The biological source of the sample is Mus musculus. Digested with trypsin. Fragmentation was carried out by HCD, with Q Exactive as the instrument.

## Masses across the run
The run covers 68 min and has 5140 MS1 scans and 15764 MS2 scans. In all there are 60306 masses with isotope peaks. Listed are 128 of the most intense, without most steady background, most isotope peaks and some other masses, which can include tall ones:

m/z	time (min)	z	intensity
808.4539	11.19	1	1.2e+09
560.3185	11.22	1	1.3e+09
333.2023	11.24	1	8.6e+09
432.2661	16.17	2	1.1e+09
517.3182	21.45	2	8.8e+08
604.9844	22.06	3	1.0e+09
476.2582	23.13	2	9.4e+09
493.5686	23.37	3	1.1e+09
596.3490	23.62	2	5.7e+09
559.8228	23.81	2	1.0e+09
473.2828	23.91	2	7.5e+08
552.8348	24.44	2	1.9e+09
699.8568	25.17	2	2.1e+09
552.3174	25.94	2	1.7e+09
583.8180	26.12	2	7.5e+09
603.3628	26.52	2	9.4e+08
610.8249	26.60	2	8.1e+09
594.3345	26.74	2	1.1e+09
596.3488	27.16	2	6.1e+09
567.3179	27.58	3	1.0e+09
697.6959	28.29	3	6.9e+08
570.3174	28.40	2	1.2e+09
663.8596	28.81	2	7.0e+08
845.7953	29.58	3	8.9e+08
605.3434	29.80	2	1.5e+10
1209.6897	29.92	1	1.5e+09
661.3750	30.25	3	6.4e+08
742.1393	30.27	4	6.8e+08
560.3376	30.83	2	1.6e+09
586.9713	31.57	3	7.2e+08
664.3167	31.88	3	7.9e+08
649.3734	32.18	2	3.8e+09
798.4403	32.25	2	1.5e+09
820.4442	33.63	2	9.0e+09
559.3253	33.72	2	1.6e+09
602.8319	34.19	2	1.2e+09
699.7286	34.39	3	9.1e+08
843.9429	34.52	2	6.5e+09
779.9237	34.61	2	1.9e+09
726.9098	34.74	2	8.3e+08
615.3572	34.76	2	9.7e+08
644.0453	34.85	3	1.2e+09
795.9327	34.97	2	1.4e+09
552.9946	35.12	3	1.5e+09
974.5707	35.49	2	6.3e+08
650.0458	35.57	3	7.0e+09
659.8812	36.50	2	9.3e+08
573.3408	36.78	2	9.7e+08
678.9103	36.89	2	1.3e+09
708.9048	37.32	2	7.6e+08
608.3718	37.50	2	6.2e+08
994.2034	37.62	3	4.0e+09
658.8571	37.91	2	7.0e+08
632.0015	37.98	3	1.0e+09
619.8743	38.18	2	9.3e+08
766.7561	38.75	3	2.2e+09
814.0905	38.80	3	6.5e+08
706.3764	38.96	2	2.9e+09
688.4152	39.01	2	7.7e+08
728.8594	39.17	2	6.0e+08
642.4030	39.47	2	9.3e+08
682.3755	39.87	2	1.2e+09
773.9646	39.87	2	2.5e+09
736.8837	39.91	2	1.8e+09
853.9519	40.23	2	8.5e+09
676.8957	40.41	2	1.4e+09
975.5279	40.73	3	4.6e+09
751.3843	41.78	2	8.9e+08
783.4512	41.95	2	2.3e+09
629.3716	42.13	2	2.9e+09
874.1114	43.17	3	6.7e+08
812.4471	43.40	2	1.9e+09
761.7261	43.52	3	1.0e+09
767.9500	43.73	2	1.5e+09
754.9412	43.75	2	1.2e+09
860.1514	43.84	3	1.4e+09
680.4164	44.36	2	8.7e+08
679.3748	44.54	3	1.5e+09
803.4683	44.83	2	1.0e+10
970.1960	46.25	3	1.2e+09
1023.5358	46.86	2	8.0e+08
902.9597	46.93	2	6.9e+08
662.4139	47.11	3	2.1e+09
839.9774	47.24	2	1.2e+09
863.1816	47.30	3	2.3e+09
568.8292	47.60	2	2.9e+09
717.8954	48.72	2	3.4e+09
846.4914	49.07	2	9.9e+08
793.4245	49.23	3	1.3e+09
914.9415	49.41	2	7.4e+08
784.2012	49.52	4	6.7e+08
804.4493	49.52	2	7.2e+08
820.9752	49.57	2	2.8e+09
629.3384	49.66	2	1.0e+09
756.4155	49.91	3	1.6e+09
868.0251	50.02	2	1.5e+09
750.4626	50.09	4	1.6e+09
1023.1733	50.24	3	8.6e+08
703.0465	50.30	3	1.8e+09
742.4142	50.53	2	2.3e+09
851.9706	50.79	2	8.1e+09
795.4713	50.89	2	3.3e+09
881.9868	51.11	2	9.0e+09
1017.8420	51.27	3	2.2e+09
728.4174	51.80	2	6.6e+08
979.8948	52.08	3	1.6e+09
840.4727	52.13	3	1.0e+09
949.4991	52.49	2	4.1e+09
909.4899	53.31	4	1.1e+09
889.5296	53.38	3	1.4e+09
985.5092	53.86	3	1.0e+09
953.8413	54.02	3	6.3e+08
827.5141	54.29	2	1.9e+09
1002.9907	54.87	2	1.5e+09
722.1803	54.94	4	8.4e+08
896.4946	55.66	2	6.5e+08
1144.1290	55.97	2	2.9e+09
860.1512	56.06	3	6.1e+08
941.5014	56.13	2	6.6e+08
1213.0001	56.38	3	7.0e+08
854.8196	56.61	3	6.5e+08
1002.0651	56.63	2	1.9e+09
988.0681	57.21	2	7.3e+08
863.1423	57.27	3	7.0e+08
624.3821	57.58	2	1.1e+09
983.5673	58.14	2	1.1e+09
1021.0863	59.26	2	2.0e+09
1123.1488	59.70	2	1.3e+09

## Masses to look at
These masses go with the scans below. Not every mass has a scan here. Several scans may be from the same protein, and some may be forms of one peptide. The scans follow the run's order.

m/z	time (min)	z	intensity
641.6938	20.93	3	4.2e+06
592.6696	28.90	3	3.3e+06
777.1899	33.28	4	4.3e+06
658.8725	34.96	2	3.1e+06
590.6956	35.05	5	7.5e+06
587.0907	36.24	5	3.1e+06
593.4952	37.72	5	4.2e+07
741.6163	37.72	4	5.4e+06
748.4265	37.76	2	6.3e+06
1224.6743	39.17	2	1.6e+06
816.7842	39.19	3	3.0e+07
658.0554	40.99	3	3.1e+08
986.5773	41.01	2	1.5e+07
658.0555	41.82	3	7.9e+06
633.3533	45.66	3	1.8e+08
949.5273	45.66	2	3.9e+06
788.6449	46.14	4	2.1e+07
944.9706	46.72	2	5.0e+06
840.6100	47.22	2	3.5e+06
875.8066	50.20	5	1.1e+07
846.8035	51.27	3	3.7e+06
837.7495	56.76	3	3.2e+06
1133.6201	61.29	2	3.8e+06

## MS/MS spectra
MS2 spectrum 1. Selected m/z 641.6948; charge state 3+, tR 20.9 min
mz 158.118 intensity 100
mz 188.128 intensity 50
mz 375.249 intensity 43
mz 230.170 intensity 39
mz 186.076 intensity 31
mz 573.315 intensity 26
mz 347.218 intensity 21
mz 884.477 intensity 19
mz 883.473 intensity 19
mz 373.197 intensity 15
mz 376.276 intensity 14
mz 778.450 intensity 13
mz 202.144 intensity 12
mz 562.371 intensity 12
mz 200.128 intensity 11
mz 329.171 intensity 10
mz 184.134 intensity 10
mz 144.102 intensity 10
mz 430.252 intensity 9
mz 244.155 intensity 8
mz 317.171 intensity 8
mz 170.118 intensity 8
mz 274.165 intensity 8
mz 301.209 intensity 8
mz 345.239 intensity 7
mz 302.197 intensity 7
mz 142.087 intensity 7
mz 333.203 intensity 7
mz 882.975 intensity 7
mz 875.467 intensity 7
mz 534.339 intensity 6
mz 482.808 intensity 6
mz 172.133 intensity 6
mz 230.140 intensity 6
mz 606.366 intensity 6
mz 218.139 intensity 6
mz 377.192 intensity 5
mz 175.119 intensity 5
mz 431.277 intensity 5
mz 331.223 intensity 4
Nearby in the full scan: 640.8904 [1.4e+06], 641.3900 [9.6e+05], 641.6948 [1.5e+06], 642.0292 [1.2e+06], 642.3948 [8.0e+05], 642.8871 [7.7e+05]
Best match: (tmt)-AENEK(tmt)DATTEK(tmt)
Reliability: 99%
Peak identities:
mz 158.118 intensity 100 = ?
mz 188.128 intensity 50 = ?
mz 375.249 intensity 43 = ?
mz 230.170 intensity 39 = tag ion
mz 186.076 intensity 31 = ?
mz 573.315 intensity 26 = b6(2+)
mz 347.218 intensity 21 = ?
mz 884.477 intensity 19 = ?
mz 883.473 intensity 19 = ?
mz 373.197 intensity 15 = ?
mz 376.276 intensity 14 = y1
mz 778.450 intensity 13 = y5
mz 202.144 intensity 12 = ?
mz 562.371 intensity 12 = ?
mz 200.128 intensity 11 = ?
mz 329.171 intensity 10 = ?
mz 184.134 intensity 10 = ?
mz 144.102 intensity 10 = ?
mz 430.252 intensity 9 = b2
mz 244.155 intensity 8 = y2-H2O(2+)
mz 317.171 intensity 8 = ?
mz 170.118 intensity 8 = ?
mz 274.165 intensity 8 = ?
mz 301.209 intensity 8 = b1
mz 345.239 intensity 7 = ?
mz 302.197 intensity 7 = ?
mz 142.087 intensity 7 = ?
mz 333.203 intensity 7 = ?
mz 882.975 intensity 7 = ?
mz 875.467 intensity 7 = y6-H2O
mz 534.339 intensity 6 = ?
mz 482.808 intensity 6 = ?
mz 172.133 intensity 6 = ?
mz 230.140 intensity 6 = ?
mz 606.366 intensity 6 = y3
mz 218.139 intensity 6 = ?
mz 377.192 intensity 5 = ?
mz 175.119 intensity 5 = ?
mz 431.277 intensity 5 = ?
mz 331.223 intensity 4 = ?

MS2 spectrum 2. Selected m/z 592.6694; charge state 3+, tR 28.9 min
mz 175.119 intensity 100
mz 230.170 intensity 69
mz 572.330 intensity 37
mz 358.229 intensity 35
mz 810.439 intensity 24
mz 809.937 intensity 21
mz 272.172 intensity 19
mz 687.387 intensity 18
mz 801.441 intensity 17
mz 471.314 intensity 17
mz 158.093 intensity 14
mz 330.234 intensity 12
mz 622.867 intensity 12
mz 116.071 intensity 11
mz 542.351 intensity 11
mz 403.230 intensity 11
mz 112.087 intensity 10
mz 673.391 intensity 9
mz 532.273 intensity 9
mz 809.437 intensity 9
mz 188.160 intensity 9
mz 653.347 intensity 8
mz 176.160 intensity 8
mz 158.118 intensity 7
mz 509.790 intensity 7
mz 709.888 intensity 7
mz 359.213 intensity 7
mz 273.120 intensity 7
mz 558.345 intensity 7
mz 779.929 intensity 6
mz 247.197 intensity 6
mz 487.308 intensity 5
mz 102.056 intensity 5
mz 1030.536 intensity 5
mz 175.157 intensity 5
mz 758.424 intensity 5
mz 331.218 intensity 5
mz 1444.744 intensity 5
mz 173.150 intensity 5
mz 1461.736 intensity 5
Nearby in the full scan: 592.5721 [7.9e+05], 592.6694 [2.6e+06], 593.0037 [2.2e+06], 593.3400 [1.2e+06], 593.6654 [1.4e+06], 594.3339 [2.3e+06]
Best match: (tmt)-QIASEK(tmt)EEIDR
Reliability: 99%
Peak identities:
mz 175.119 intensity 100 = y1
mz 230.170 intensity 69 = tag ion
mz 572.330 intensity 37 = ?
mz 358.229 intensity 35 = b1
mz 810.439 intensity 24 = ?
mz 809.937 intensity 21 = ?
mz 272.172 intensity 19 = ?
mz 687.387 intensity 18 = b8(2+)
mz 801.441 intensity 17 = b10(2+)
mz 471.314 intensity 17 = b2
mz 158.093 intensity 14 = y1-NH3
mz 330.234 intensity 12 = a1
mz 622.867 intensity 12 = b7(2+)
mz 116.071 intensity 11 = ?
mz 542.351 intensity 11 = b3
mz 403.230 intensity 11 = y3
mz 112.087 intensity 10 = imm(R-NH3)
mz 673.391 intensity 9 = ?
mz 532.273 intensity 9 = y4
mz 809.437 intensity 9 = ?
mz 188.160 intensity 9 = ?
mz 653.347 intensity 8 = y9(2+)
mz 176.160 intensity 8 = ?
mz 158.118 intensity 7 = ?
mz 509.790 intensity 7 = y6(2+)
mz 709.888 intensity 7 = y10(2+)
mz 359.213 intensity 7 = ?
mz 273.120 intensity 7 = y2-NH3
mz 558.345 intensity 7 = b6(2+)
mz 779.929 intensity 6 = ?
mz 247.197 intensity 6 = ?
mz 487.308 intensity 5 = int(EK(tmt))
mz 102.056 intensity 5 = imm(E)
mz 1030.536 intensity 5 = ?
mz 175.157 intensity 5 = ?
mz 758.424 intensity 5 = b5
mz 331.218 intensity 5 = ?
mz 1444.744 intensity 5 = ?
mz 173.150 intensity 5 = ?
mz 1461.736 intensity 5 = ?

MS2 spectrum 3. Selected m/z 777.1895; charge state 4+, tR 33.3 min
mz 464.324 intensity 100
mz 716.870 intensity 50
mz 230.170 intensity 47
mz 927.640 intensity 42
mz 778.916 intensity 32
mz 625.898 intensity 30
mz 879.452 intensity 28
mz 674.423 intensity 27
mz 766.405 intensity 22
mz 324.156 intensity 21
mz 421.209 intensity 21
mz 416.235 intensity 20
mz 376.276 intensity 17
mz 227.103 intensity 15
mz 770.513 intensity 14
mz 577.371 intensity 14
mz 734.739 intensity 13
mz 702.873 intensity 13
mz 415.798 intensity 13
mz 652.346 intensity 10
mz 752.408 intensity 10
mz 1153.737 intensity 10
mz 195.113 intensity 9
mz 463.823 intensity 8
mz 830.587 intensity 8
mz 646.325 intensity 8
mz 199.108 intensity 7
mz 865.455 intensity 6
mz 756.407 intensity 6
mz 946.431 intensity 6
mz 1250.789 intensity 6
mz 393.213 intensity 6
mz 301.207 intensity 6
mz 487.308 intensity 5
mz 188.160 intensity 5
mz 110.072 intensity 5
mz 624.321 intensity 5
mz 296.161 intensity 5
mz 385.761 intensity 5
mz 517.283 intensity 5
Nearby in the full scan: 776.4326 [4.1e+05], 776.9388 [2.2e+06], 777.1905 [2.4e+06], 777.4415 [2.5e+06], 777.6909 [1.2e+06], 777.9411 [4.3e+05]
Best match: (tmt)-ADTENGEK(tmt)EVPEPPPEPPK(tmt)K(tmt) with an M+1 precursor
Reliability: 99%
Peak identities:
mz 464.324 intensity 100 = y4(2+)
mz 716.870 intensity 50 = b9(2+)
mz 230.170 intensity 47 = tag ion
mz 927.640 intensity 42 = y4
mz 778.916 intensity 32 = ?
mz 625.898 intensity 30 = y7(2+)
mz 879.452 intensity 28 = b12(2+)
mz 674.423 intensity 27 = y8(2+)
mz 766.405 intensity 22 = b10(2+)
mz 324.156 intensity 21 = int(PEP)
mz 421.209 intensity 21 = int(PEPP)
mz 416.235 intensity 20 = b2
mz 376.276 intensity 17 = y1
mz 227.103 intensity 15 = int(PE)
mz 770.513 intensity 14 = ?
mz 577.371 intensity 14 = y6(2+)
mz 734.739 intensity 13 = ?
mz 702.873 intensity 13 = ?
mz 415.798 intensity 13 = y3(2+)
mz 652.346 intensity 10 = b8(2+)
mz 752.408 intensity 10 = ?
mz 1153.737 intensity 10 = y6
mz 195.113 intensity 9 = int(PP)
mz 463.823 intensity 8 = ?
mz 830.587 intensity 8 = y3
mz 646.325 intensity 8 = b4
mz 199.108 intensity 7 = int(PE-CO)
mz 865.455 intensity 6 = ?
mz 756.407 intensity 6 = ?
mz 946.431 intensity 6 = b7
mz 1250.789 intensity 6 = y7
mz 393.213 intensity 6 = ?
mz 301.207 intensity 6 = b1
mz 487.308 intensity 5 = int(EK(tmt))
mz 188.160 intensity 5 = ?
mz 110.072 intensity 5 = ?
mz 624.321 intensity 5 = ?
mz 296.161 intensity 5 = ?
mz 385.761 intensity 5 = ?
mz 517.283 intensity 5 = b3

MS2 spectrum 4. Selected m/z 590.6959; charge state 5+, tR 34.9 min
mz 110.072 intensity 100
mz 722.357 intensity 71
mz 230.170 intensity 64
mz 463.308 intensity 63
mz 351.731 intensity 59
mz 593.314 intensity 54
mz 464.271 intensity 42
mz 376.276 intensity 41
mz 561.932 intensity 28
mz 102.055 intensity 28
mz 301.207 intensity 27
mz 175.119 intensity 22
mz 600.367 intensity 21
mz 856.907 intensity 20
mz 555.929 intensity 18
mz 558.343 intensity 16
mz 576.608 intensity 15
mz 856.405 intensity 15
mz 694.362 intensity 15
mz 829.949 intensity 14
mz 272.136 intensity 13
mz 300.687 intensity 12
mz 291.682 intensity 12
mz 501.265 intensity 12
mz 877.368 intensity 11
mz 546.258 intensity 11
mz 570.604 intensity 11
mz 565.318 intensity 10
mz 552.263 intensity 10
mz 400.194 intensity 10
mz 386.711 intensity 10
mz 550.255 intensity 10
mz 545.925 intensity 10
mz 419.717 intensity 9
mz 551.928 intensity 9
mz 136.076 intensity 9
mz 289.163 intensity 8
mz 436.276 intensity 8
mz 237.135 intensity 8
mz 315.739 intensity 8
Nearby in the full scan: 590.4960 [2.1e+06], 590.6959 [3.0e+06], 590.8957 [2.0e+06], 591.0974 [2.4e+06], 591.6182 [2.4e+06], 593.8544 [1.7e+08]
Best match: (tmt)-AYEEIADEERFEVHTEGDHSK(tmt)
Reliability: 90%
Peak identities:
mz 110.072 intensity 100 = imm(H)
mz 722.357 intensity 71 = b4
mz 230.170 intensity 64 = tag ion
mz 463.308 intensity 63 = y2
mz 351.731 intensity 59 = ?
mz 593.314 intensity 54 = b3
mz 464.271 intensity 42 = b2
mz 376.276 intensity 41 = y1
mz 561.932 intensity 28 = ?
mz 102.055 intensity 28 = imm(E)
mz 301.207 intensity 27 = b1
mz 175.119 intensity 22 = ?
mz 600.367 intensity 21 = y3
mz 856.907 intensity 20 = b12(2+)+i
mz 555.929 intensity 18 = ?
mz 558.343 intensity 16 = ?
mz 576.608 intensity 15 = ?
mz 856.405 intensity 15 = b12(2+)
mz 694.362 intensity 15 = a4
mz 829.949 intensity 14 = ?
mz 272.136 intensity 13 = ?
mz 300.687 intensity 12 = y3(2+)
mz 291.682 intensity 12 = y3-H2O(2+)
mz 501.265 intensity 12 = ?
mz 877.368 intensity 11 = ?
mz 546.258 intensity 11 = ?
mz 570.604 intensity 11 = ?
mz 565.318 intensity 10 = a3
mz 552.263 intensity 10 = ?
mz 400.194 intensity 10 = ?
mz 386.711 intensity 10 = y5(2+)
mz 550.255 intensity 10 = ?
mz 545.925 intensity 10 = ?
mz 419.717 intensity 9 = ?
mz 551.928 intensity 9 = ?
mz 136.076 intensity 9 = imm(Y)
mz 289.163 intensity 8 = ?
mz 436.276 intensity 8 = a2
mz 237.135 intensity 8 = int(VH)
mz 315.739 intensity 8 = ?

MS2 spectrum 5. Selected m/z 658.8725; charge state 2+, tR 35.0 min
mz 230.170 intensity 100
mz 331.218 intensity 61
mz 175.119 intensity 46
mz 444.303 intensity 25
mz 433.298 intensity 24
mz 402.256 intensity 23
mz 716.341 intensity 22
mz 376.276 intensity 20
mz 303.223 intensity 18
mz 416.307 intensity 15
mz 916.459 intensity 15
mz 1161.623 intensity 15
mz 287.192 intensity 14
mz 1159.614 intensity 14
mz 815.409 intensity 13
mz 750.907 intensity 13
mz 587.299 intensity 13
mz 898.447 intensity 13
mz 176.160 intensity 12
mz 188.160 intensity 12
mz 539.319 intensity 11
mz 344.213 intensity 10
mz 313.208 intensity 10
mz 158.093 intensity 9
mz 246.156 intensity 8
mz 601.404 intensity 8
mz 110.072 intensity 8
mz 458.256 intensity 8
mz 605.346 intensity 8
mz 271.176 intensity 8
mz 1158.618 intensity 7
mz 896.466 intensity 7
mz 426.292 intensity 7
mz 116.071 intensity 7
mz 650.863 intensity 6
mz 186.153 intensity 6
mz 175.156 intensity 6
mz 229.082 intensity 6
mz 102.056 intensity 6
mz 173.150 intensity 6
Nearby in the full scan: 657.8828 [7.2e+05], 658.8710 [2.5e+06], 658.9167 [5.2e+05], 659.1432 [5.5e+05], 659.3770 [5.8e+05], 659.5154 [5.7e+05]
Best match: (tmt)-NNEEVTLIR
Reliability: 99%
Peak identities:
mz 230.170 intensity 100 = tag ion
mz 331.218 intensity 61 = ?
mz 175.119 intensity 46 = y1
mz 444.303 intensity 25 = ?
mz 433.298 intensity 24 = ?
mz 402.256 intensity 23 = ?
mz 716.341 intensity 22 = b4
mz 376.276 intensity 20 = ?
mz 303.223 intensity 18 = ?
mz 416.307 intensity 15 = ?
mz 916.459 intensity 15 = b6
mz 1161.623 intensity 15 = ?
mz 287.192 intensity 14 = ?
mz 1159.614 intensity 14 = ?
mz 815.409 intensity 13 = b5
mz 750.907 intensity 13 = ?
mz 587.299 intensity 13 = b3
mz 898.447 intensity 13 = b6-H2O
mz 176.160 intensity 12 = ?
mz 188.160 intensity 12 = ?
mz 539.319 intensity 11 = ?
mz 344.213 intensity 10 = b1
mz 313.208 intensity 10 = ?
mz 158.093 intensity 9 = y1-NH3
mz 246.156 intensity 8 = ?
mz 601.404 intensity 8 = y5
mz 110.072 intensity 8 = ?
mz 458.256 intensity 8 = b2
mz 605.346 intensity 8 = ?
mz 271.176 intensity 8 = y2-NH3
mz 1158.618 intensity 7 = ?
mz 896.466 intensity 7 = ?
mz 426.292 intensity 7 = ?
mz 116.071 intensity 7 = ?
mz 650.863 intensity 6 = ?
mz 186.153 intensity 6 = ?
mz 175.156 intensity 6 = ?
mz 229.082 intensity 6 = ?
mz 102.056 intensity 6 = imm(E)
mz 173.150 intensity 6 = ?

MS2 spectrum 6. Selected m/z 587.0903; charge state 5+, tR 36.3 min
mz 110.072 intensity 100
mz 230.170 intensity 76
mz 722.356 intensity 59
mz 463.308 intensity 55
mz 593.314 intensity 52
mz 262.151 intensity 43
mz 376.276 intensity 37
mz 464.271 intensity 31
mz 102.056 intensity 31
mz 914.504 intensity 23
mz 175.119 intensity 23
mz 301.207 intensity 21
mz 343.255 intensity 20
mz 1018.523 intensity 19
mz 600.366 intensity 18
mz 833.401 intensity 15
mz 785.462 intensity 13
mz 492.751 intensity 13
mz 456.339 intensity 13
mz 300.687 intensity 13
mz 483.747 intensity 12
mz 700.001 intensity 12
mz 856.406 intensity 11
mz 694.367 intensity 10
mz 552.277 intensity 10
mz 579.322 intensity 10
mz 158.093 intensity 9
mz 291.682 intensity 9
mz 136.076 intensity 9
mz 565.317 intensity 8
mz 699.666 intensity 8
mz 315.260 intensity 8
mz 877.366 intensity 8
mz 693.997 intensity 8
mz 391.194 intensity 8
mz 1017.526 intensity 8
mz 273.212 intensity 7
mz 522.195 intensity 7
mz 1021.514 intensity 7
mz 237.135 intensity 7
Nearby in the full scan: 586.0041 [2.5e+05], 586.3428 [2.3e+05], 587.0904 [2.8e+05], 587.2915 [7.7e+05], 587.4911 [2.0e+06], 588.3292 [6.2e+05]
Relative to scan 4, this peptide measures about 18.03 Da lighter. Recurring here: scan 4's b2, b3, b4, b12(2+), y1, y2, y3 and y3(2+).
Best match: (tmt)-AYEEIADEERFEVHTEGD(-h2o)HSK(tmt)
Reliability: 65%
Runners-up: (tmt)-AYEEIADEERFEVHT(-h2o)EGDHSK(tmt), 10%; (tmt)-AYEEIADEERFEVHTE(-h2o)GDHSK(tmt), 10%
Same sequence; the site is what is uncertain.
Peak identities for the first candidate:
mz 110.072 intensity 100 = imm(H)
mz 230.170 intensity 76 = tag ion
mz 722.356 intensity 59 = b4
mz 463.308 intensity 55 = y2
mz 593.314 intensity 52 = b3
mz 262.151 intensity 43 = ?
mz 376.276 intensity 37 = y1
mz 464.271 intensity 31 = b2
mz 102.056 intensity 31 = imm(E)
mz 914.504 intensity 23 = ?
mz 175.119 intensity 23 = ?
mz 301.207 intensity 21 = b1
mz 343.255 intensity 20 = ?
mz 1018.523 intensity 19 = ?
mz 600.366 intensity 18 = y3
mz 833.401 intensity 15 = ?
mz 785.462 intensity 13 = ?
mz 492.751 intensity 13 = y7(2+)
mz 456.339 intensity 13 = ?
mz 300.687 intensity 13 = y3(2+)
mz 483.747 intensity 12 = y7-H2O(2+)
mz 700.001 intensity 12 = y16(3+)+i
mz 856.406 intensity 11 = b12(2+)
mz 694.367 intensity 10 = ?
mz 552.277 intensity 10 = y8-H2O(2+)
mz 579.322 intensity 10 = ?
mz 158.093 intensity 9 = ?
mz 291.682 intensity 9 = y3-H2O(2+)
mz 136.076 intensity 9 = imm(Y)
mz 565.317 intensity 8 = a3
mz 699.666 intensity 8 = y16(3+)
mz 315.260 intensity 8 = ?
mz 877.366 intensity 8 = ?
mz 693.997 intensity 8 = ?
mz 391.194 intensity 8 = ?
mz 1017.526 intensity 8 = ?
mz 273.212 intensity 7 = a1
mz 522.195 intensity 7 = ?
mz 1021.514 intensity 7 = b7
mz 237.135 intensity 7 = int(VH)

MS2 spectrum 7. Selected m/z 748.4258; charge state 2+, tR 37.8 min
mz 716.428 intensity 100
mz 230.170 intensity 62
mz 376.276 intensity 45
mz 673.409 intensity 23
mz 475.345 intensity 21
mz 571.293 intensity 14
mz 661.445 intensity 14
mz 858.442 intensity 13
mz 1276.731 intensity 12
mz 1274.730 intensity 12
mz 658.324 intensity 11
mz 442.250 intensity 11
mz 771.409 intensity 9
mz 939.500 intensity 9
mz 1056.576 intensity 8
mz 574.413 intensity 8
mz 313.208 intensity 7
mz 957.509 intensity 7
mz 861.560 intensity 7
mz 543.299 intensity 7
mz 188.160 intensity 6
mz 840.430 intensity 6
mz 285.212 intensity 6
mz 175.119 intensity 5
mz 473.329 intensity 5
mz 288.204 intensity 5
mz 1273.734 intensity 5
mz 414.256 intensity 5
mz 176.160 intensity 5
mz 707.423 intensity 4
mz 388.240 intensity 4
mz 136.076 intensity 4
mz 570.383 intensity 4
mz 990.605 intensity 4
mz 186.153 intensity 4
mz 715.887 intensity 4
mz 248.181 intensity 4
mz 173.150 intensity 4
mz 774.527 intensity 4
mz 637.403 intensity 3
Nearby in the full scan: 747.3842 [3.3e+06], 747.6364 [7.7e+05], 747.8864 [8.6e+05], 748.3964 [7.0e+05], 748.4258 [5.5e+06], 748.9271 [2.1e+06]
Best match: (tmt)-M(ox)EESLSVVK(tmt)
Reliability: 99%
Peak identities:
mz 716.428 intensity 100 = parent-CH4SO(2+)
mz 230.170 intensity 62 = tag ion
mz 376.276 intensity 45 = y1
mz 673.409 intensity 23 = ?
mz 475.345 intensity 21 = y2
mz 571.293 intensity 14 = b3-CH4SO
mz 661.445 intensity 14 = y4
mz 858.442 intensity 13 = b6-CH4SO
mz 1276.731 intensity 12 = ?
mz 1274.730 intensity 12 = ?
mz 658.324 intensity 11 = b4-CH4SO
mz 442.250 intensity 11 = b2-CH4SO
mz 771.409 intensity 9 = b5-CH4SO
mz 939.500 intensity 9 = ?
mz 1056.576 intensity 8 = b8-CH4SO
mz 574.413 intensity 8 = y3
mz 313.208 intensity 7 = ?
mz 957.509 intensity 7 = b7-CH4SO
mz 861.560 intensity 7 = y6
mz 543.299 intensity 7 = ?
mz 188.160 intensity 6 = ?
mz 840.430 intensity 6 = ?
mz 285.212 intensity 6 = ?
mz 175.119 intensity 5 = ?
mz 473.329 intensity 5 = ?
mz 288.204 intensity 5 = ?
mz 1273.734 intensity 5 = ?
mz 414.256 intensity 5 = ?
mz 176.160 intensity 5 = ?
mz 707.423 intensity 4 = ?
mz 388.240 intensity 4 = ?
mz 136.076 intensity 4 = ?
mz 570.383 intensity 4 = ?
mz 990.605 intensity 4 = y7
mz 186.153 intensity 4 = ?
mz 715.887 intensity 4 = ?
mz 248.181 intensity 4 = ?
mz 173.150 intensity 4 = ?
mz 774.527 intensity 4 = y5
mz 637.403 intensity 3 = ?

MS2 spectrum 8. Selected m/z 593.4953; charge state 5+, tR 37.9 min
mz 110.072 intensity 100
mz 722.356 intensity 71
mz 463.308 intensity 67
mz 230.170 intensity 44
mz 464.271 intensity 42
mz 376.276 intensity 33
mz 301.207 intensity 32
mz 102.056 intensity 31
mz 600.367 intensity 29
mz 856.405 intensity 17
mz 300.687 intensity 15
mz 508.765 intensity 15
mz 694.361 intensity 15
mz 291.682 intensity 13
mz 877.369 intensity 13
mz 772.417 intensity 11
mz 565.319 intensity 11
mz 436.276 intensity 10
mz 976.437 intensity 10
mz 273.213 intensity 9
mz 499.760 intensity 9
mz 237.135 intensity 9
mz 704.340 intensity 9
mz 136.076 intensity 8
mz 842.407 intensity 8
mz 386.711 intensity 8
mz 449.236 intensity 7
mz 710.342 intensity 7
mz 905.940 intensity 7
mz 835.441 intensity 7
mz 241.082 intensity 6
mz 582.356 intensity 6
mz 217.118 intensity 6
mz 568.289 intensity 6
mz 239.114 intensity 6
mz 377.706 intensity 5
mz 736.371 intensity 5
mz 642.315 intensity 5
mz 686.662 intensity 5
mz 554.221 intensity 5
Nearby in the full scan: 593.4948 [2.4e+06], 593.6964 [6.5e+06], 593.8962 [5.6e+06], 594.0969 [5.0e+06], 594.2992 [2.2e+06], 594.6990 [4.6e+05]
Compared with scan 4, the neutral mass is about 14.00 Da heavier. Shared peaks include that scan's b2, b4, b12(2+), y1, y2, y3, y3(2+) and y5(2+).
Best match: (tmt)-AYEEIADEERFEVHTE(me)GDHSK(tmt)
Reliability: 85%
Peak identities:
mz 110.072 intensity 100 = imm(H)
mz 722.356 intensity 71 = b4
mz 463.308 intensity 67 = y2
mz 230.170 intensity 44 = tag ion
mz 464.271 intensity 42 = b2
mz 376.276 intensity 33 = y1
mz 301.207 intensity 32 = b1
mz 102.056 intensity 31 = imm(E)
mz 600.367 intensity 29 = y3
mz 856.405 intensity 17 = b12(2+)
mz 300.687 intensity 15 = y3(2+)
mz 508.765 intensity 15 = y7(2+)
mz 694.361 intensity 15 = a4
mz 291.682 intensity 13 = y3-H2O(2+)
mz 877.369 intensity 13 = ?
mz 772.417 intensity 11 = y5
mz 565.319 intensity 11 = a3
mz 436.276 intensity 10 = a2
mz 976.437 intensity 10 = ?
mz 273.213 intensity 9 = a1
mz 499.760 intensity 9 = y7-H2O(2+)
mz 237.135 intensity 9 = int(VH)
mz 704.340 intensity 9 = b4-H2O
mz 136.076 intensity 8 = imm(Y)
mz 842.407 intensity 8 = ?
mz 386.711 intensity 8 = y5(2+)
mz 449.236 intensity 7 = y6-H2O(2+)
mz 710.342 intensity 7 = y16(3+)
mz 905.940 intensity 7 = b13(2+)
mz 835.441 intensity 7 = b5
mz 241.082 intensity 6 = ?
mz 582.356 intensity 6 = y3-H2O
mz 217.118 intensity 6 = ?
mz 568.289 intensity 6 = y8-H2O(2+)
mz 239.114 intensity 6 = int(HT)
mz 377.706 intensity 5 = y5-H2O(2+)
mz 736.371 intensity 5 = ?
mz 642.315 intensity 5 = ?
mz 686.662 intensity 5 = y15(3+)
mz 554.221 intensity 5 = ?

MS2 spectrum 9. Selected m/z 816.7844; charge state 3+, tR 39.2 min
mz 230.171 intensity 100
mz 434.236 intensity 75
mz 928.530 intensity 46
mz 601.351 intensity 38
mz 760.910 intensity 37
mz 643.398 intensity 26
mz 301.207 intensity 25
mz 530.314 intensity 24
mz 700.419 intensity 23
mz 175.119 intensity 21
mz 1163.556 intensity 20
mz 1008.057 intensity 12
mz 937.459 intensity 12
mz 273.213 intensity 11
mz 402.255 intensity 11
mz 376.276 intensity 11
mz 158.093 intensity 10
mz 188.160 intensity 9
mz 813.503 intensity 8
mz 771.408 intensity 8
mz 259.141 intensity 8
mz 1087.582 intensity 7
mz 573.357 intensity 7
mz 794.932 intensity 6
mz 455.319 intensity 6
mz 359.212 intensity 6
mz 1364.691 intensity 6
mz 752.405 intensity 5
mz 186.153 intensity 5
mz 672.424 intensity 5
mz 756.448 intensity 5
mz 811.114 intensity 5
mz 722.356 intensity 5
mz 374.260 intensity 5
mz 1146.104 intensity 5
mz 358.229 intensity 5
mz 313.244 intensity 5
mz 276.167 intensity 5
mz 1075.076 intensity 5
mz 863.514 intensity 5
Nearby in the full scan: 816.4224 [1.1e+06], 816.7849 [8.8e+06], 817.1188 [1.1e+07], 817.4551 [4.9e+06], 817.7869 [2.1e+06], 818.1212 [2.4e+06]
Best match: (tmt)-ATQAVLDK(tmt)PETLSSDASTR
Reliability: 99%
Peak identities:
mz 230.171 intensity 100 = tag ion
mz 434.236 intensity 75 = y4
mz 928.530 intensity 46 = b7
mz 601.351 intensity 38 = b4
mz 760.910 intensity 37 = y12(2+)
mz 643.398 intensity 26 = b8(2+)
mz 301.207 intensity 25 = b1
mz 530.314 intensity 24 = b3
mz 700.419 intensity 23 = b5
mz 175.119 intensity 21 = y1
mz 1163.556 intensity 20 = y11
mz 1008.057 intensity 12 = b15(2+)
mz 937.459 intensity 12 = y9
mz 273.213 intensity 11 = a1
mz 402.255 intensity 11 = b2
mz 376.276 intensity 11 = ?
mz 158.093 intensity 10 = y1-NH3
mz 188.160 intensity 9 = ?
mz 813.503 intensity 8 = b6
mz 771.408 intensity 8 = ?
mz 259.141 intensity 8 = y2-NH3
mz 1087.582 intensity 7 = ?
mz 573.357 intensity 7 = a4
mz 794.932 intensity 6 = ?
mz 455.319 intensity 6 = int(K(tmt)P)
mz 359.212 intensity 6 = ?
mz 1364.691 intensity 6 = ?
mz 752.405 intensity 5 = ?
mz 186.153 intensity 5 = ?
mz 672.424 intensity 5 = a5
mz 756.448 intensity 5 = b10(2+)
mz 811.114 intensity 5 = parent-NH3(3+)
mz 722.356 intensity 5 = ?
mz 374.260 intensity 5 = a2
mz 1146.104 intensity 5 = ?
mz 358.229 intensity 5 = ?
mz 313.244 intensity 5 = ?
mz 276.167 intensity 5 = y2
mz 1075.076 intensity 5 = ?
mz 863.514 intensity 5 = b12(2+)

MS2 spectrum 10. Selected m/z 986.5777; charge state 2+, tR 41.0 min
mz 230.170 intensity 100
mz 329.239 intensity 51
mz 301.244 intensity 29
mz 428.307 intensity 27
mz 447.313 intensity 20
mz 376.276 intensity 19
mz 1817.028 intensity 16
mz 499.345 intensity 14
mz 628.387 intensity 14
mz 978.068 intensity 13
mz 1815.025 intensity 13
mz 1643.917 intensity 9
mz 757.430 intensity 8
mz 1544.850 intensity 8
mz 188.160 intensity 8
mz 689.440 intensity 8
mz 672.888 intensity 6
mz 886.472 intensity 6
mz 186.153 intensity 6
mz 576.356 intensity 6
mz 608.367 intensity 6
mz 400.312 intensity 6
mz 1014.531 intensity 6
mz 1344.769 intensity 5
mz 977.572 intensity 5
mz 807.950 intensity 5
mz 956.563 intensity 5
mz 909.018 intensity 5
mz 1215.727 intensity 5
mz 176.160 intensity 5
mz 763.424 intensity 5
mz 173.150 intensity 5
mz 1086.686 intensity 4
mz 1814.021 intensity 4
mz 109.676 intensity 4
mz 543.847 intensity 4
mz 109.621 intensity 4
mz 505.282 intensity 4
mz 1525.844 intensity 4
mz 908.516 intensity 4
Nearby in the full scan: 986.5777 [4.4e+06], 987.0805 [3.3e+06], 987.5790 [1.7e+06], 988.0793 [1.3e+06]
Best match: (tmt)-VVAEEEQLRLEAK(tmt)
Reliability: 99%
Peak identities:
mz 230.170 intensity 100 = tag ion
mz 329.239 intensity 51 = b1
mz 301.244 intensity 29 = a1
mz 428.307 intensity 27 = b2
mz 447.313 intensity 20 = y2
mz 376.276 intensity 19 = y1
mz 1817.028 intensity 16 = ?
mz 499.345 intensity 14 = b3
mz 628.387 intensity 14 = b4
mz 978.068 intensity 13 = parent-NH3(2+)
mz 1815.025 intensity 13 = ?
mz 1643.917 intensity 9 = y12
mz 757.430 intensity 8 = b5
mz 1544.850 intensity 8 = y11
mz 188.160 intensity 8 = ?
mz 689.440 intensity 8 = y4
mz 672.888 intensity 6 = y9(2+)
mz 886.472 intensity 6 = b6
mz 186.153 intensity 6 = ?
mz 576.356 intensity 6 = y3
mz 608.367 intensity 6 = y8(2+)
mz 400.312 intensity 6 = a2
mz 1014.531 intensity 6 = b7
mz 1344.769 intensity 5 = y9
mz 977.572 intensity 5 = parent-H2O(2+)
mz 807.950 intensity 5 = ?
mz 956.563 intensity 5 = ?
mz 909.018 intensity 5 = ?
mz 1215.727 intensity 5 = y8
mz 176.160 intensity 5 = ?
mz 763.424 intensity 5 = b11(2+)
mz 173.150 intensity 5 = ?
mz 1086.686 intensity 4 = y7
mz 1814.021 intensity 4 = ?
mz 109.676 intensity 4 = ?
mz 543.847 intensity 4 = y7(2+)
mz 109.621 intensity 4 = ?
mz 505.282 intensity 4 = ?
mz 1525.844 intensity 4 = b11
mz 908.516 intensity 4 = ?

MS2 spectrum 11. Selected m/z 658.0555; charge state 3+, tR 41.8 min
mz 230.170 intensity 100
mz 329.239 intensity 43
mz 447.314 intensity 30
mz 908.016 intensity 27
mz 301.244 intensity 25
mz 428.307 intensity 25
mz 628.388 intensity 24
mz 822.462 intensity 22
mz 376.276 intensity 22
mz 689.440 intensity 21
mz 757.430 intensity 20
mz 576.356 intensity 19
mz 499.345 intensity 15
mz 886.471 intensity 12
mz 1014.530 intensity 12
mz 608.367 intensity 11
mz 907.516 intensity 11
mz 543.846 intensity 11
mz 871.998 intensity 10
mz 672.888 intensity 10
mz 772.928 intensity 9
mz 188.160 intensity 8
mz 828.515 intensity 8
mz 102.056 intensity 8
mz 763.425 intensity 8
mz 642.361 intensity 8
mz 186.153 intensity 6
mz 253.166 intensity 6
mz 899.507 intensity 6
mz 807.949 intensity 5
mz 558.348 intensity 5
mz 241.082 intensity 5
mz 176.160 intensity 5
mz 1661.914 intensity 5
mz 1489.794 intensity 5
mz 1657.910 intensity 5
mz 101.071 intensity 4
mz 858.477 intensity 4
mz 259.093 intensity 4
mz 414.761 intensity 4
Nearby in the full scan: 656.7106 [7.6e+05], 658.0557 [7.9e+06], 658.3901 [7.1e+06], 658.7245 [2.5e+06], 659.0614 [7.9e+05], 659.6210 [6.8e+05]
The same neutral mass as scan 10, in a different charge state. Shared peaks include that scan's b11(2+), y1, y2, y3, y4, y7(2+), y8(2+) and y9(2+).
Best match: (tmt)-VVAEEEQLRLEAK(tmt)
Reliability: 99%
Peak identities:
mz 230.170 intensity 100 = tag ion
mz 329.239 intensity 43 = b1
mz 447.314 intensity 30 = y2
mz 908.016 intensity 27 = ?
mz 301.244 intensity 25 = a1
mz 428.307 intensity 25 = b2
mz 628.388 intensity 24 = b4
mz 822.462 intensity 22 = y12(2+)
mz 376.276 intensity 22 = y1
mz 689.440 intensity 21 = y4
mz 757.430 intensity 20 = b5
mz 576.356 intensity 19 = y3
mz 499.345 intensity 15 = b3
mz 886.471 intensity 12 = b6
mz 1014.530 intensity 12 = b7
mz 608.367 intensity 11 = y8(2+)
mz 907.516 intensity 11 = ?
mz 543.846 intensity 11 = y7(2+)
mz 871.998 intensity 10 = ?
mz 672.888 intensity 10 = y9(2+)
mz 772.928 intensity 9 = y11(2+)
mz 188.160 intensity 8 = ?
mz 828.515 intensity 8 = y5-NH3
mz 102.056 intensity 8 = imm(E)
mz 763.425 intensity 8 = b11(2+)
mz 642.361 intensity 8 = b9(2+)
mz 186.153 intensity 6 = ?
mz 253.166 intensity 6 = ?
mz 899.507 intensity 6 = ?
mz 807.949 intensity 5 = ?
mz 558.348 intensity 5 = y3-H2O
mz 241.082 intensity 5 = int(EE-H2O)
mz 176.160 intensity 5 = ?
mz 1661.914 intensity 5 = ?
mz 1489.794 intensity 5 = ?
mz 1657.910 intensity 5 = ?
mz 101.071 intensity 4 = imm(Q)
mz 858.477 intensity 4 = a6
mz 259.093 intensity 4 = int(EE)
mz 414.761 intensity 4 = y5-NH3(2+)

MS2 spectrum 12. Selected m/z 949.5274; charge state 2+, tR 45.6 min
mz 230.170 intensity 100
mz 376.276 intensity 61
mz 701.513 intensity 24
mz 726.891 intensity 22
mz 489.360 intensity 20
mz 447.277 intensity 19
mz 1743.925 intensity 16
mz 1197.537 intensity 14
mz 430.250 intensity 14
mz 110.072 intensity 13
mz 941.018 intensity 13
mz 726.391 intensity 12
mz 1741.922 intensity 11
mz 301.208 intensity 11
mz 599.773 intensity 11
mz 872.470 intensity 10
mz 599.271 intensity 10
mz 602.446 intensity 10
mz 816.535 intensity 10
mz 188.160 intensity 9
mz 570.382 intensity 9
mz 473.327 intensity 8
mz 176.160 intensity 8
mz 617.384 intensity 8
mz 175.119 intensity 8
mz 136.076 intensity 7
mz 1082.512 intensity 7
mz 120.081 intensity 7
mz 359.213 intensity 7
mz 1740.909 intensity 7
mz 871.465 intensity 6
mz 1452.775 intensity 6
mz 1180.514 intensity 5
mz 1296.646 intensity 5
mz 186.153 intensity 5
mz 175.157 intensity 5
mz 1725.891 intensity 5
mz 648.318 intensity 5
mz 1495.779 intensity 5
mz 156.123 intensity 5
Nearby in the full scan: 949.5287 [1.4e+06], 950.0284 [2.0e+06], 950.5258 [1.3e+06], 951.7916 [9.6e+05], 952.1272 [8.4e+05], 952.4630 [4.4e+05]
Best match: (tmt)-AEW(diox)YRDDVLLK(tmt)
Reliability: 90%
Peak identities:
mz 230.170 intensity 100 = tag ion
mz 376.276 intensity 61 = y1
mz 701.513 intensity 24 = y4
mz 726.891 intensity 22 = ?
mz 489.360 intensity 20 = y2
mz 447.277 intensity 19 = ?
mz 1743.925 intensity 16 = ?
mz 1197.537 intensity 14 = b7
mz 430.250 intensity 14 = b2
mz 110.072 intensity 13 = ?
mz 941.018 intensity 13 = parent-NH3(2+)
mz 726.391 intensity 12 = y9-NH3(2+)
mz 1741.922 intensity 11 = ?
mz 301.208 intensity 11 = b1
mz 599.773 intensity 11 = b7(2+)+i
mz 872.470 intensity 10 = ?
mz 599.271 intensity 10 = b7(2+)
mz 602.446 intensity 10 = y3
mz 816.535 intensity 10 = y5
mz 188.160 intensity 9 = ?
mz 570.382 intensity 9 = ?
mz 473.327 intensity 8 = ?
mz 176.160 intensity 8 = ?
mz 617.384 intensity 8 = ?
mz 175.119 intensity 8 = ?
mz 136.076 intensity 7 = imm(Y)
mz 1082.512 intensity 7 = b6
mz 120.081 intensity 7 = ?
mz 359.213 intensity 7 = ?
mz 1740.909 intensity 7 = ?
mz 871.465 intensity 6 = ?
mz 1452.775 intensity 6 = ?
mz 1180.514 intensity 5 = b7-NH3
mz 1296.646 intensity 5 = ?
mz 186.153 intensity 5 = ?
mz 175.157 intensity 5 = ?
mz 1725.891 intensity 5 = ?
mz 648.318 intensity 5 = b3
mz 1495.779 intensity 5 = ?
mz 156.123 intensity 5 = ?

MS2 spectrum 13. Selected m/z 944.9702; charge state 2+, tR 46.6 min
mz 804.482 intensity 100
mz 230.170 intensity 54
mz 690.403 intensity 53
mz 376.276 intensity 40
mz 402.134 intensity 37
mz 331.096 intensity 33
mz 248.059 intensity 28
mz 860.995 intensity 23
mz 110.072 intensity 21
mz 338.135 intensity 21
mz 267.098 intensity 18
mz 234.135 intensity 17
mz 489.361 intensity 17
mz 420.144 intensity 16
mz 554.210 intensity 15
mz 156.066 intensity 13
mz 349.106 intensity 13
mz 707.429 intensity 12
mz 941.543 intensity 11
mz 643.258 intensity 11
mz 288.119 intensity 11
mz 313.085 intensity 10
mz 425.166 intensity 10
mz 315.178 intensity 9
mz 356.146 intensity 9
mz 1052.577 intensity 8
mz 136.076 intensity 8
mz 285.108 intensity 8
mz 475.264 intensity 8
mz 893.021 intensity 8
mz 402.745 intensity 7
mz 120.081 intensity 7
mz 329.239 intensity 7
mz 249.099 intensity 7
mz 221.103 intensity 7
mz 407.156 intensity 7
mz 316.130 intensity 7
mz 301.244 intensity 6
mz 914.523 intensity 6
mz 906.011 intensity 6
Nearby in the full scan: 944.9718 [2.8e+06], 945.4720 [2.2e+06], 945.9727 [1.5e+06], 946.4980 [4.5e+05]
Best match: unassigned

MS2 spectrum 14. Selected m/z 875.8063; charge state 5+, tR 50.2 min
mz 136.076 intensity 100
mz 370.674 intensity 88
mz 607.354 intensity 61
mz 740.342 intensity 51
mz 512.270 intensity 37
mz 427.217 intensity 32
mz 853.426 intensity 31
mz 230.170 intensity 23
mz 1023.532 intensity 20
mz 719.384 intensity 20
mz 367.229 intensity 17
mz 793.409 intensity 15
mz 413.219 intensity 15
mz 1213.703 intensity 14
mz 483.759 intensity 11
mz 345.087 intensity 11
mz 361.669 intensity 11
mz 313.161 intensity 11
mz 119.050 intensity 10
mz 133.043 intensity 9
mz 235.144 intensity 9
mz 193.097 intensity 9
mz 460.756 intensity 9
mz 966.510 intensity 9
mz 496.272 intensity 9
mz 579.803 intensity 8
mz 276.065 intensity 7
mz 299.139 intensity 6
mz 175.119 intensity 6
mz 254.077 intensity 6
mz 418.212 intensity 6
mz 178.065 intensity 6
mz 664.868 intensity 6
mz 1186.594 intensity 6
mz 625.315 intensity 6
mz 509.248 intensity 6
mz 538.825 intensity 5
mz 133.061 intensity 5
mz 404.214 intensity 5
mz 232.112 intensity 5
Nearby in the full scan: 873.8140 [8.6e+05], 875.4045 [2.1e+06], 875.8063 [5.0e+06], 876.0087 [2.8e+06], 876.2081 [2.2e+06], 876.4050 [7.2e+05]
Best match: (tmt)-HEEDLLGYYVDC(cam)C(cam)VAGTNM(ox)WEPC(cam)N(deam)HK(tmt)PIGYNR with an M+2 precursor
Reliability: 90%
Peak identities:
mz 136.076 intensity 100 = imm(Y)
mz 370.674 intensity 88 = b4(2+)
mz 607.354 intensity 61 = y8(2+)
mz 740.342 intensity 51 = b4
mz 512.270 intensity 37 = b7(2+)
mz 427.217 intensity 32 = b5(2+)
mz 853.426 intensity 31 = b5
mz 230.170 intensity 23 = tag ion
mz 1023.532 intensity 20 = b7
mz 719.384 intensity 20 = y6
mz 367.229 intensity 17 = b1
mz 793.409 intensity 15 = y11(2+)
mz 413.219 intensity 15 = ?
mz 1213.703 intensity 14 = y8
mz 483.759 intensity 11 = b6(2+)
mz 345.087 intensity 11 = ?
mz 361.669 intensity 11 = b4-H2O(2+)
mz 313.161 intensity 11 = b3(2+)
mz 119.050 intensity 10 = ?
mz 133.043 intensity 9 = imm(C(cam))
mz 235.144 intensity 9 = ?
mz 193.097 intensity 9 = ?
mz 460.756 intensity 9 = ?
mz 966.510 intensity 9 = b6
mz 496.272 intensity 9 = b2
mz 579.803 intensity 8 = ?
mz 276.065 intensity 7 = int(DC(cam))
mz 299.139 intensity 6 = ?
mz 175.119 intensity 6 = y1
mz 254.077 intensity 6 = ?
mz 418.212 intensity 6 = b5-H2O(2+)
mz 178.065 intensity 6 = ?
mz 664.868 intensity 6 = y9(2+)
mz 1186.594 intensity 6 = b8
mz 625.315 intensity 6 = b3
mz 509.248 intensity 6 = y4
mz 538.825 intensity 5 = y7(2+)
mz 133.061 intensity 5 = ?
mz 404.214 intensity 5 = ?
mz 232.112 intensity 5 = ?

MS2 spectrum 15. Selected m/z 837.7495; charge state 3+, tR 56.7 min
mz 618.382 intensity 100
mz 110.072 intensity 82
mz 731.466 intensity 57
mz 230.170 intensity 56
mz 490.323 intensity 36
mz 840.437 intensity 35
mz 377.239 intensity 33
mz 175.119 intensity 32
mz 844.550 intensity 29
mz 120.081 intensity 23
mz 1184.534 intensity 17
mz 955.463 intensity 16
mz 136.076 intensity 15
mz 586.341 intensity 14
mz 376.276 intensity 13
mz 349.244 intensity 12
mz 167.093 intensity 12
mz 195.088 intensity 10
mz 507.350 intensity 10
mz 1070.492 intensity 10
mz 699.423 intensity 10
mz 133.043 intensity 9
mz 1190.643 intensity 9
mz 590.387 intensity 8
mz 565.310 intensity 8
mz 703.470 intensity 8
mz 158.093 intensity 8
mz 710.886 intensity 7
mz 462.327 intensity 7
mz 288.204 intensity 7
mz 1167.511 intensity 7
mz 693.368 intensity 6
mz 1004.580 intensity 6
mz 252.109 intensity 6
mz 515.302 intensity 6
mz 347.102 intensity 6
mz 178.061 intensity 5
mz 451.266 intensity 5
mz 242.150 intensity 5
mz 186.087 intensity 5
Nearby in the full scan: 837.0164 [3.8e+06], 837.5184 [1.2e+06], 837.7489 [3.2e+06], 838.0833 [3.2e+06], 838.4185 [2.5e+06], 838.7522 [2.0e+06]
Best match: (tmt)-FLQLLC(cam)EGHNN(deam)DFQNYLR
Reliability: 98%
Peak identities:
mz 618.382 intensity 100 = b3
mz 110.072 intensity 82 = imm(H)
mz 731.466 intensity 57 = b4
mz 230.170 intensity 56 = tag ion
mz 490.323 intensity 36 = b2
mz 840.437 intensity 35 = y6
mz 377.239 intensity 33 = b1
mz 175.119 intensity 32 = y1
mz 844.550 intensity 29 = b5
mz 120.081 intensity 23 = imm(F)
mz 1184.534 intensity 17 = y9
mz 955.463 intensity 16 = y7
mz 136.076 intensity 15 = imm(Y)
mz 586.341 intensity 14 = ?
mz 376.276 intensity 13 = ?
mz 349.244 intensity 12 = a1
mz 167.093 intensity 12 = int(GH-CO)
mz 195.088 intensity 10 = int(GH)
mz 507.350 intensity 10 = ?
mz 1070.492 intensity 10 = y8
mz 699.423 intensity 10 = ?
mz 133.043 intensity 9 = imm(C(cam))
mz 1190.643 intensity 9 = b8
mz 590.387 intensity 8 = a3
mz 565.310 intensity 8 = y4
mz 703.470 intensity 8 = a4
mz 158.093 intensity 8 = y1-NH3
mz 710.886 intensity 7 = ?
mz 462.327 intensity 7 = a2
mz 288.204 intensity 7 = y2
mz 1167.511 intensity 7 = y9-NH3
mz 693.368 intensity 6 = y5
mz 1004.580 intensity 6 = b6
mz 252.109 intensity 6 = int(HN)
mz 515.302 intensity 6 = ?
mz 347.102 intensity 6 = int(C(cam)EG)
mz 178.061 intensity 5 = ?
mz 451.266 intensity 5 = y3
mz 242.150 intensity 5 = int(LQ)
mz 186.087 intensity 5 = ?

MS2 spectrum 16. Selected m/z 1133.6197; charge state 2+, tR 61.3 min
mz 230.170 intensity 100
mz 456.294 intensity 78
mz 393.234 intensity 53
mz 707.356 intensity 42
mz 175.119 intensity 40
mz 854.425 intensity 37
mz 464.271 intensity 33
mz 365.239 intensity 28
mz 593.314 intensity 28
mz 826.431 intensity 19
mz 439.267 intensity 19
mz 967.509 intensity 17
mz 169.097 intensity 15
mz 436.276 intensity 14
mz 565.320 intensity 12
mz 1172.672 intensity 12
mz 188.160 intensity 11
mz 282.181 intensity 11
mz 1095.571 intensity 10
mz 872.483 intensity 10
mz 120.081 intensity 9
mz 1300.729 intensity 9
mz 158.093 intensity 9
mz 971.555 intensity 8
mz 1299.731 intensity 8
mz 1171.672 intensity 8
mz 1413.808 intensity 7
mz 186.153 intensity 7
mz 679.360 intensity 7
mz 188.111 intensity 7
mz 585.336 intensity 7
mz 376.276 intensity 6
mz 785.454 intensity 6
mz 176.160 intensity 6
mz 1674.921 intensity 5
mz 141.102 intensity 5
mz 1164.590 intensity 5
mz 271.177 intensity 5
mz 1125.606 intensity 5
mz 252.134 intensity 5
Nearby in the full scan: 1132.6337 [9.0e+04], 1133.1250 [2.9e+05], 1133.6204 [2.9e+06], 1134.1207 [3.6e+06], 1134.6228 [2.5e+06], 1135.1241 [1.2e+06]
Best match: (tmt)-YAENFIQSIVSTVEPALR
Reliability: 99%
Peak identities:
mz 230.170 intensity 100 = tag ion
mz 456.294 intensity 78 = y4
mz 393.234 intensity 53 = b1
mz 707.356 intensity 42 = b4
mz 175.119 intensity 40 = y1
mz 854.425 intensity 37 = b5
mz 464.271 intensity 33 = b2
mz 365.239 intensity 28 = a1
mz 593.314 intensity 28 = b3
mz 826.431 intensity 19 = a5
mz 439.267 intensity 19 = y4-NH3
mz 967.509 intensity 17 = b6
mz 169.097 intensity 15 = int(PA)
mz 436.276 intensity 14 = a2
mz 565.320 intensity 12 = a3
mz 1172.672 intensity 12 = ?
mz 188.160 intensity 11 = ?
mz 282.181 intensity 11 = int(PAL)
mz 1095.571 intensity 10 = b7
mz 872.483 intensity 10 = y8
mz 120.081 intensity 9 = imm(F)
mz 1300.729 intensity 9 = y12+i
mz 158.093 intensity 9 = y1-NH3
mz 971.555 intensity 8 = y9
mz 1299.731 intensity 8 = y12
mz 1171.672 intensity 8 = y11
mz 1413.808 intensity 7 = ?
mz 186.153 intensity 7 = ?
mz 679.360 intensity 7 = a4
mz 188.111 intensity 7 = ?
mz 585.336 intensity 7 = y5
mz 376.276 intensity 6 = ?
mz 785.454 intensity 6 = y7
mz 176.160 intensity 6 = ?
mz 1674.921 intensity 5 = ?
mz 141.102 intensity 5 = int(PA-CO)
mz 1164.590 intensity 5 = b8-H2O
mz 271.177 intensity 5 = y2-NH3
mz 1125.606 intensity 5 = ?
mz 252.134 intensity 5 = ?

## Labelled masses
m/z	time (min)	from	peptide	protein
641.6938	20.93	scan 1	(tmt)-AENEK(tmt)DATTEK(tmt)	Ryr1
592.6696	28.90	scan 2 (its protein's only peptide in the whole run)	(tmt)-QIASEK(tmt)EEIDR	Ralbp1 (rests on one peptide)
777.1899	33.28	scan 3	(tmt)-ADTENGEK(tmt)EVPEPPPEPPK(tmt)K(tmt) with an M+1 precursor	Ryr1
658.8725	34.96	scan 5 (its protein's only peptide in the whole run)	(tmt)-NNEEVTLIR	Herc2 (rests on one peptide)
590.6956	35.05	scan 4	(tmt)-AYEEIADEERFEVHTEGDHSK(tmt)	Myom2
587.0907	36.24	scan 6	(tmt)-AYEEIADEERFEVHTEGD(-h2o)HSK(tmt) (site uncertain)	Myom2
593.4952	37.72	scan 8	(tmt)-AYEEIADEERFEVHTE(me)GDHSK(tmt)	Myom2
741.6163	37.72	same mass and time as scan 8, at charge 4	(tmt)-AYEEIADEERFEVHTE(me)GDHSK(tmt)	Myom2
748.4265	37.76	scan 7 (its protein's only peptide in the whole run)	(tmt)-M(ox)EESLSVVK(tmt)	Ccz1 (rests on one peptide)
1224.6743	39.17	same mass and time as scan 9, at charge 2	(tmt)-ATQAVLDK(tmt)PETLSSDASTR	Acadvl
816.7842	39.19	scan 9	(tmt)-ATQAVLDK(tmt)PETLSSDASTR	Acadvl
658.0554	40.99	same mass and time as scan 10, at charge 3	(tmt)-VVAEEEQLRLEAK(tmt)	Ryr1
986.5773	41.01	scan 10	(tmt)-VVAEEEQLRLEAK(tmt)	Ryr1
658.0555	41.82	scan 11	(tmt)-VVAEEEQLRLEAK(tmt)	Ryr1
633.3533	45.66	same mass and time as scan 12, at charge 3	(tmt)-AEW(diox)YRDDVLLK(tmt)	Myom2
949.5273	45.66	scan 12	(tmt)-AEW(diox)YRDDVLLK(tmt)	Myom2
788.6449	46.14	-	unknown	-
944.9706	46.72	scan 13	unknown	-
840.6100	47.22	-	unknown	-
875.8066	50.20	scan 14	(tmt)-HEEDLLGYYVDC(cam)C(cam)VAGTNM(ox)WEPC(cam)N(deam)HK(tmt)PIGYNR with an M+2 precursor	Myom2
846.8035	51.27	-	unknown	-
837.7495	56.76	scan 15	(tmt)-FLQLLC(cam)EGHNN(deam)DFQNYLR	Ryr1
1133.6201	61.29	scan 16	(tmt)-YAENFIQSIVSTVEPALR	Pgm1

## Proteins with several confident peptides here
- Scans 1, 3, 10, 11 and 15: 4 peptides of Ryanodine receptor 1 (Ryr1, E9PZQ0). These scans cover residues 1374-1384, 3373-3385, 3890-3907 and 4499-4518 of its 5035 residues.
- Scans 4, 6, 8, 12 and 14: 3 peptides of Myomesin 2 (Myom2, Q14BI5). These scans cover residues 314-324, 637-668 and 946-966 of its 1463 residues.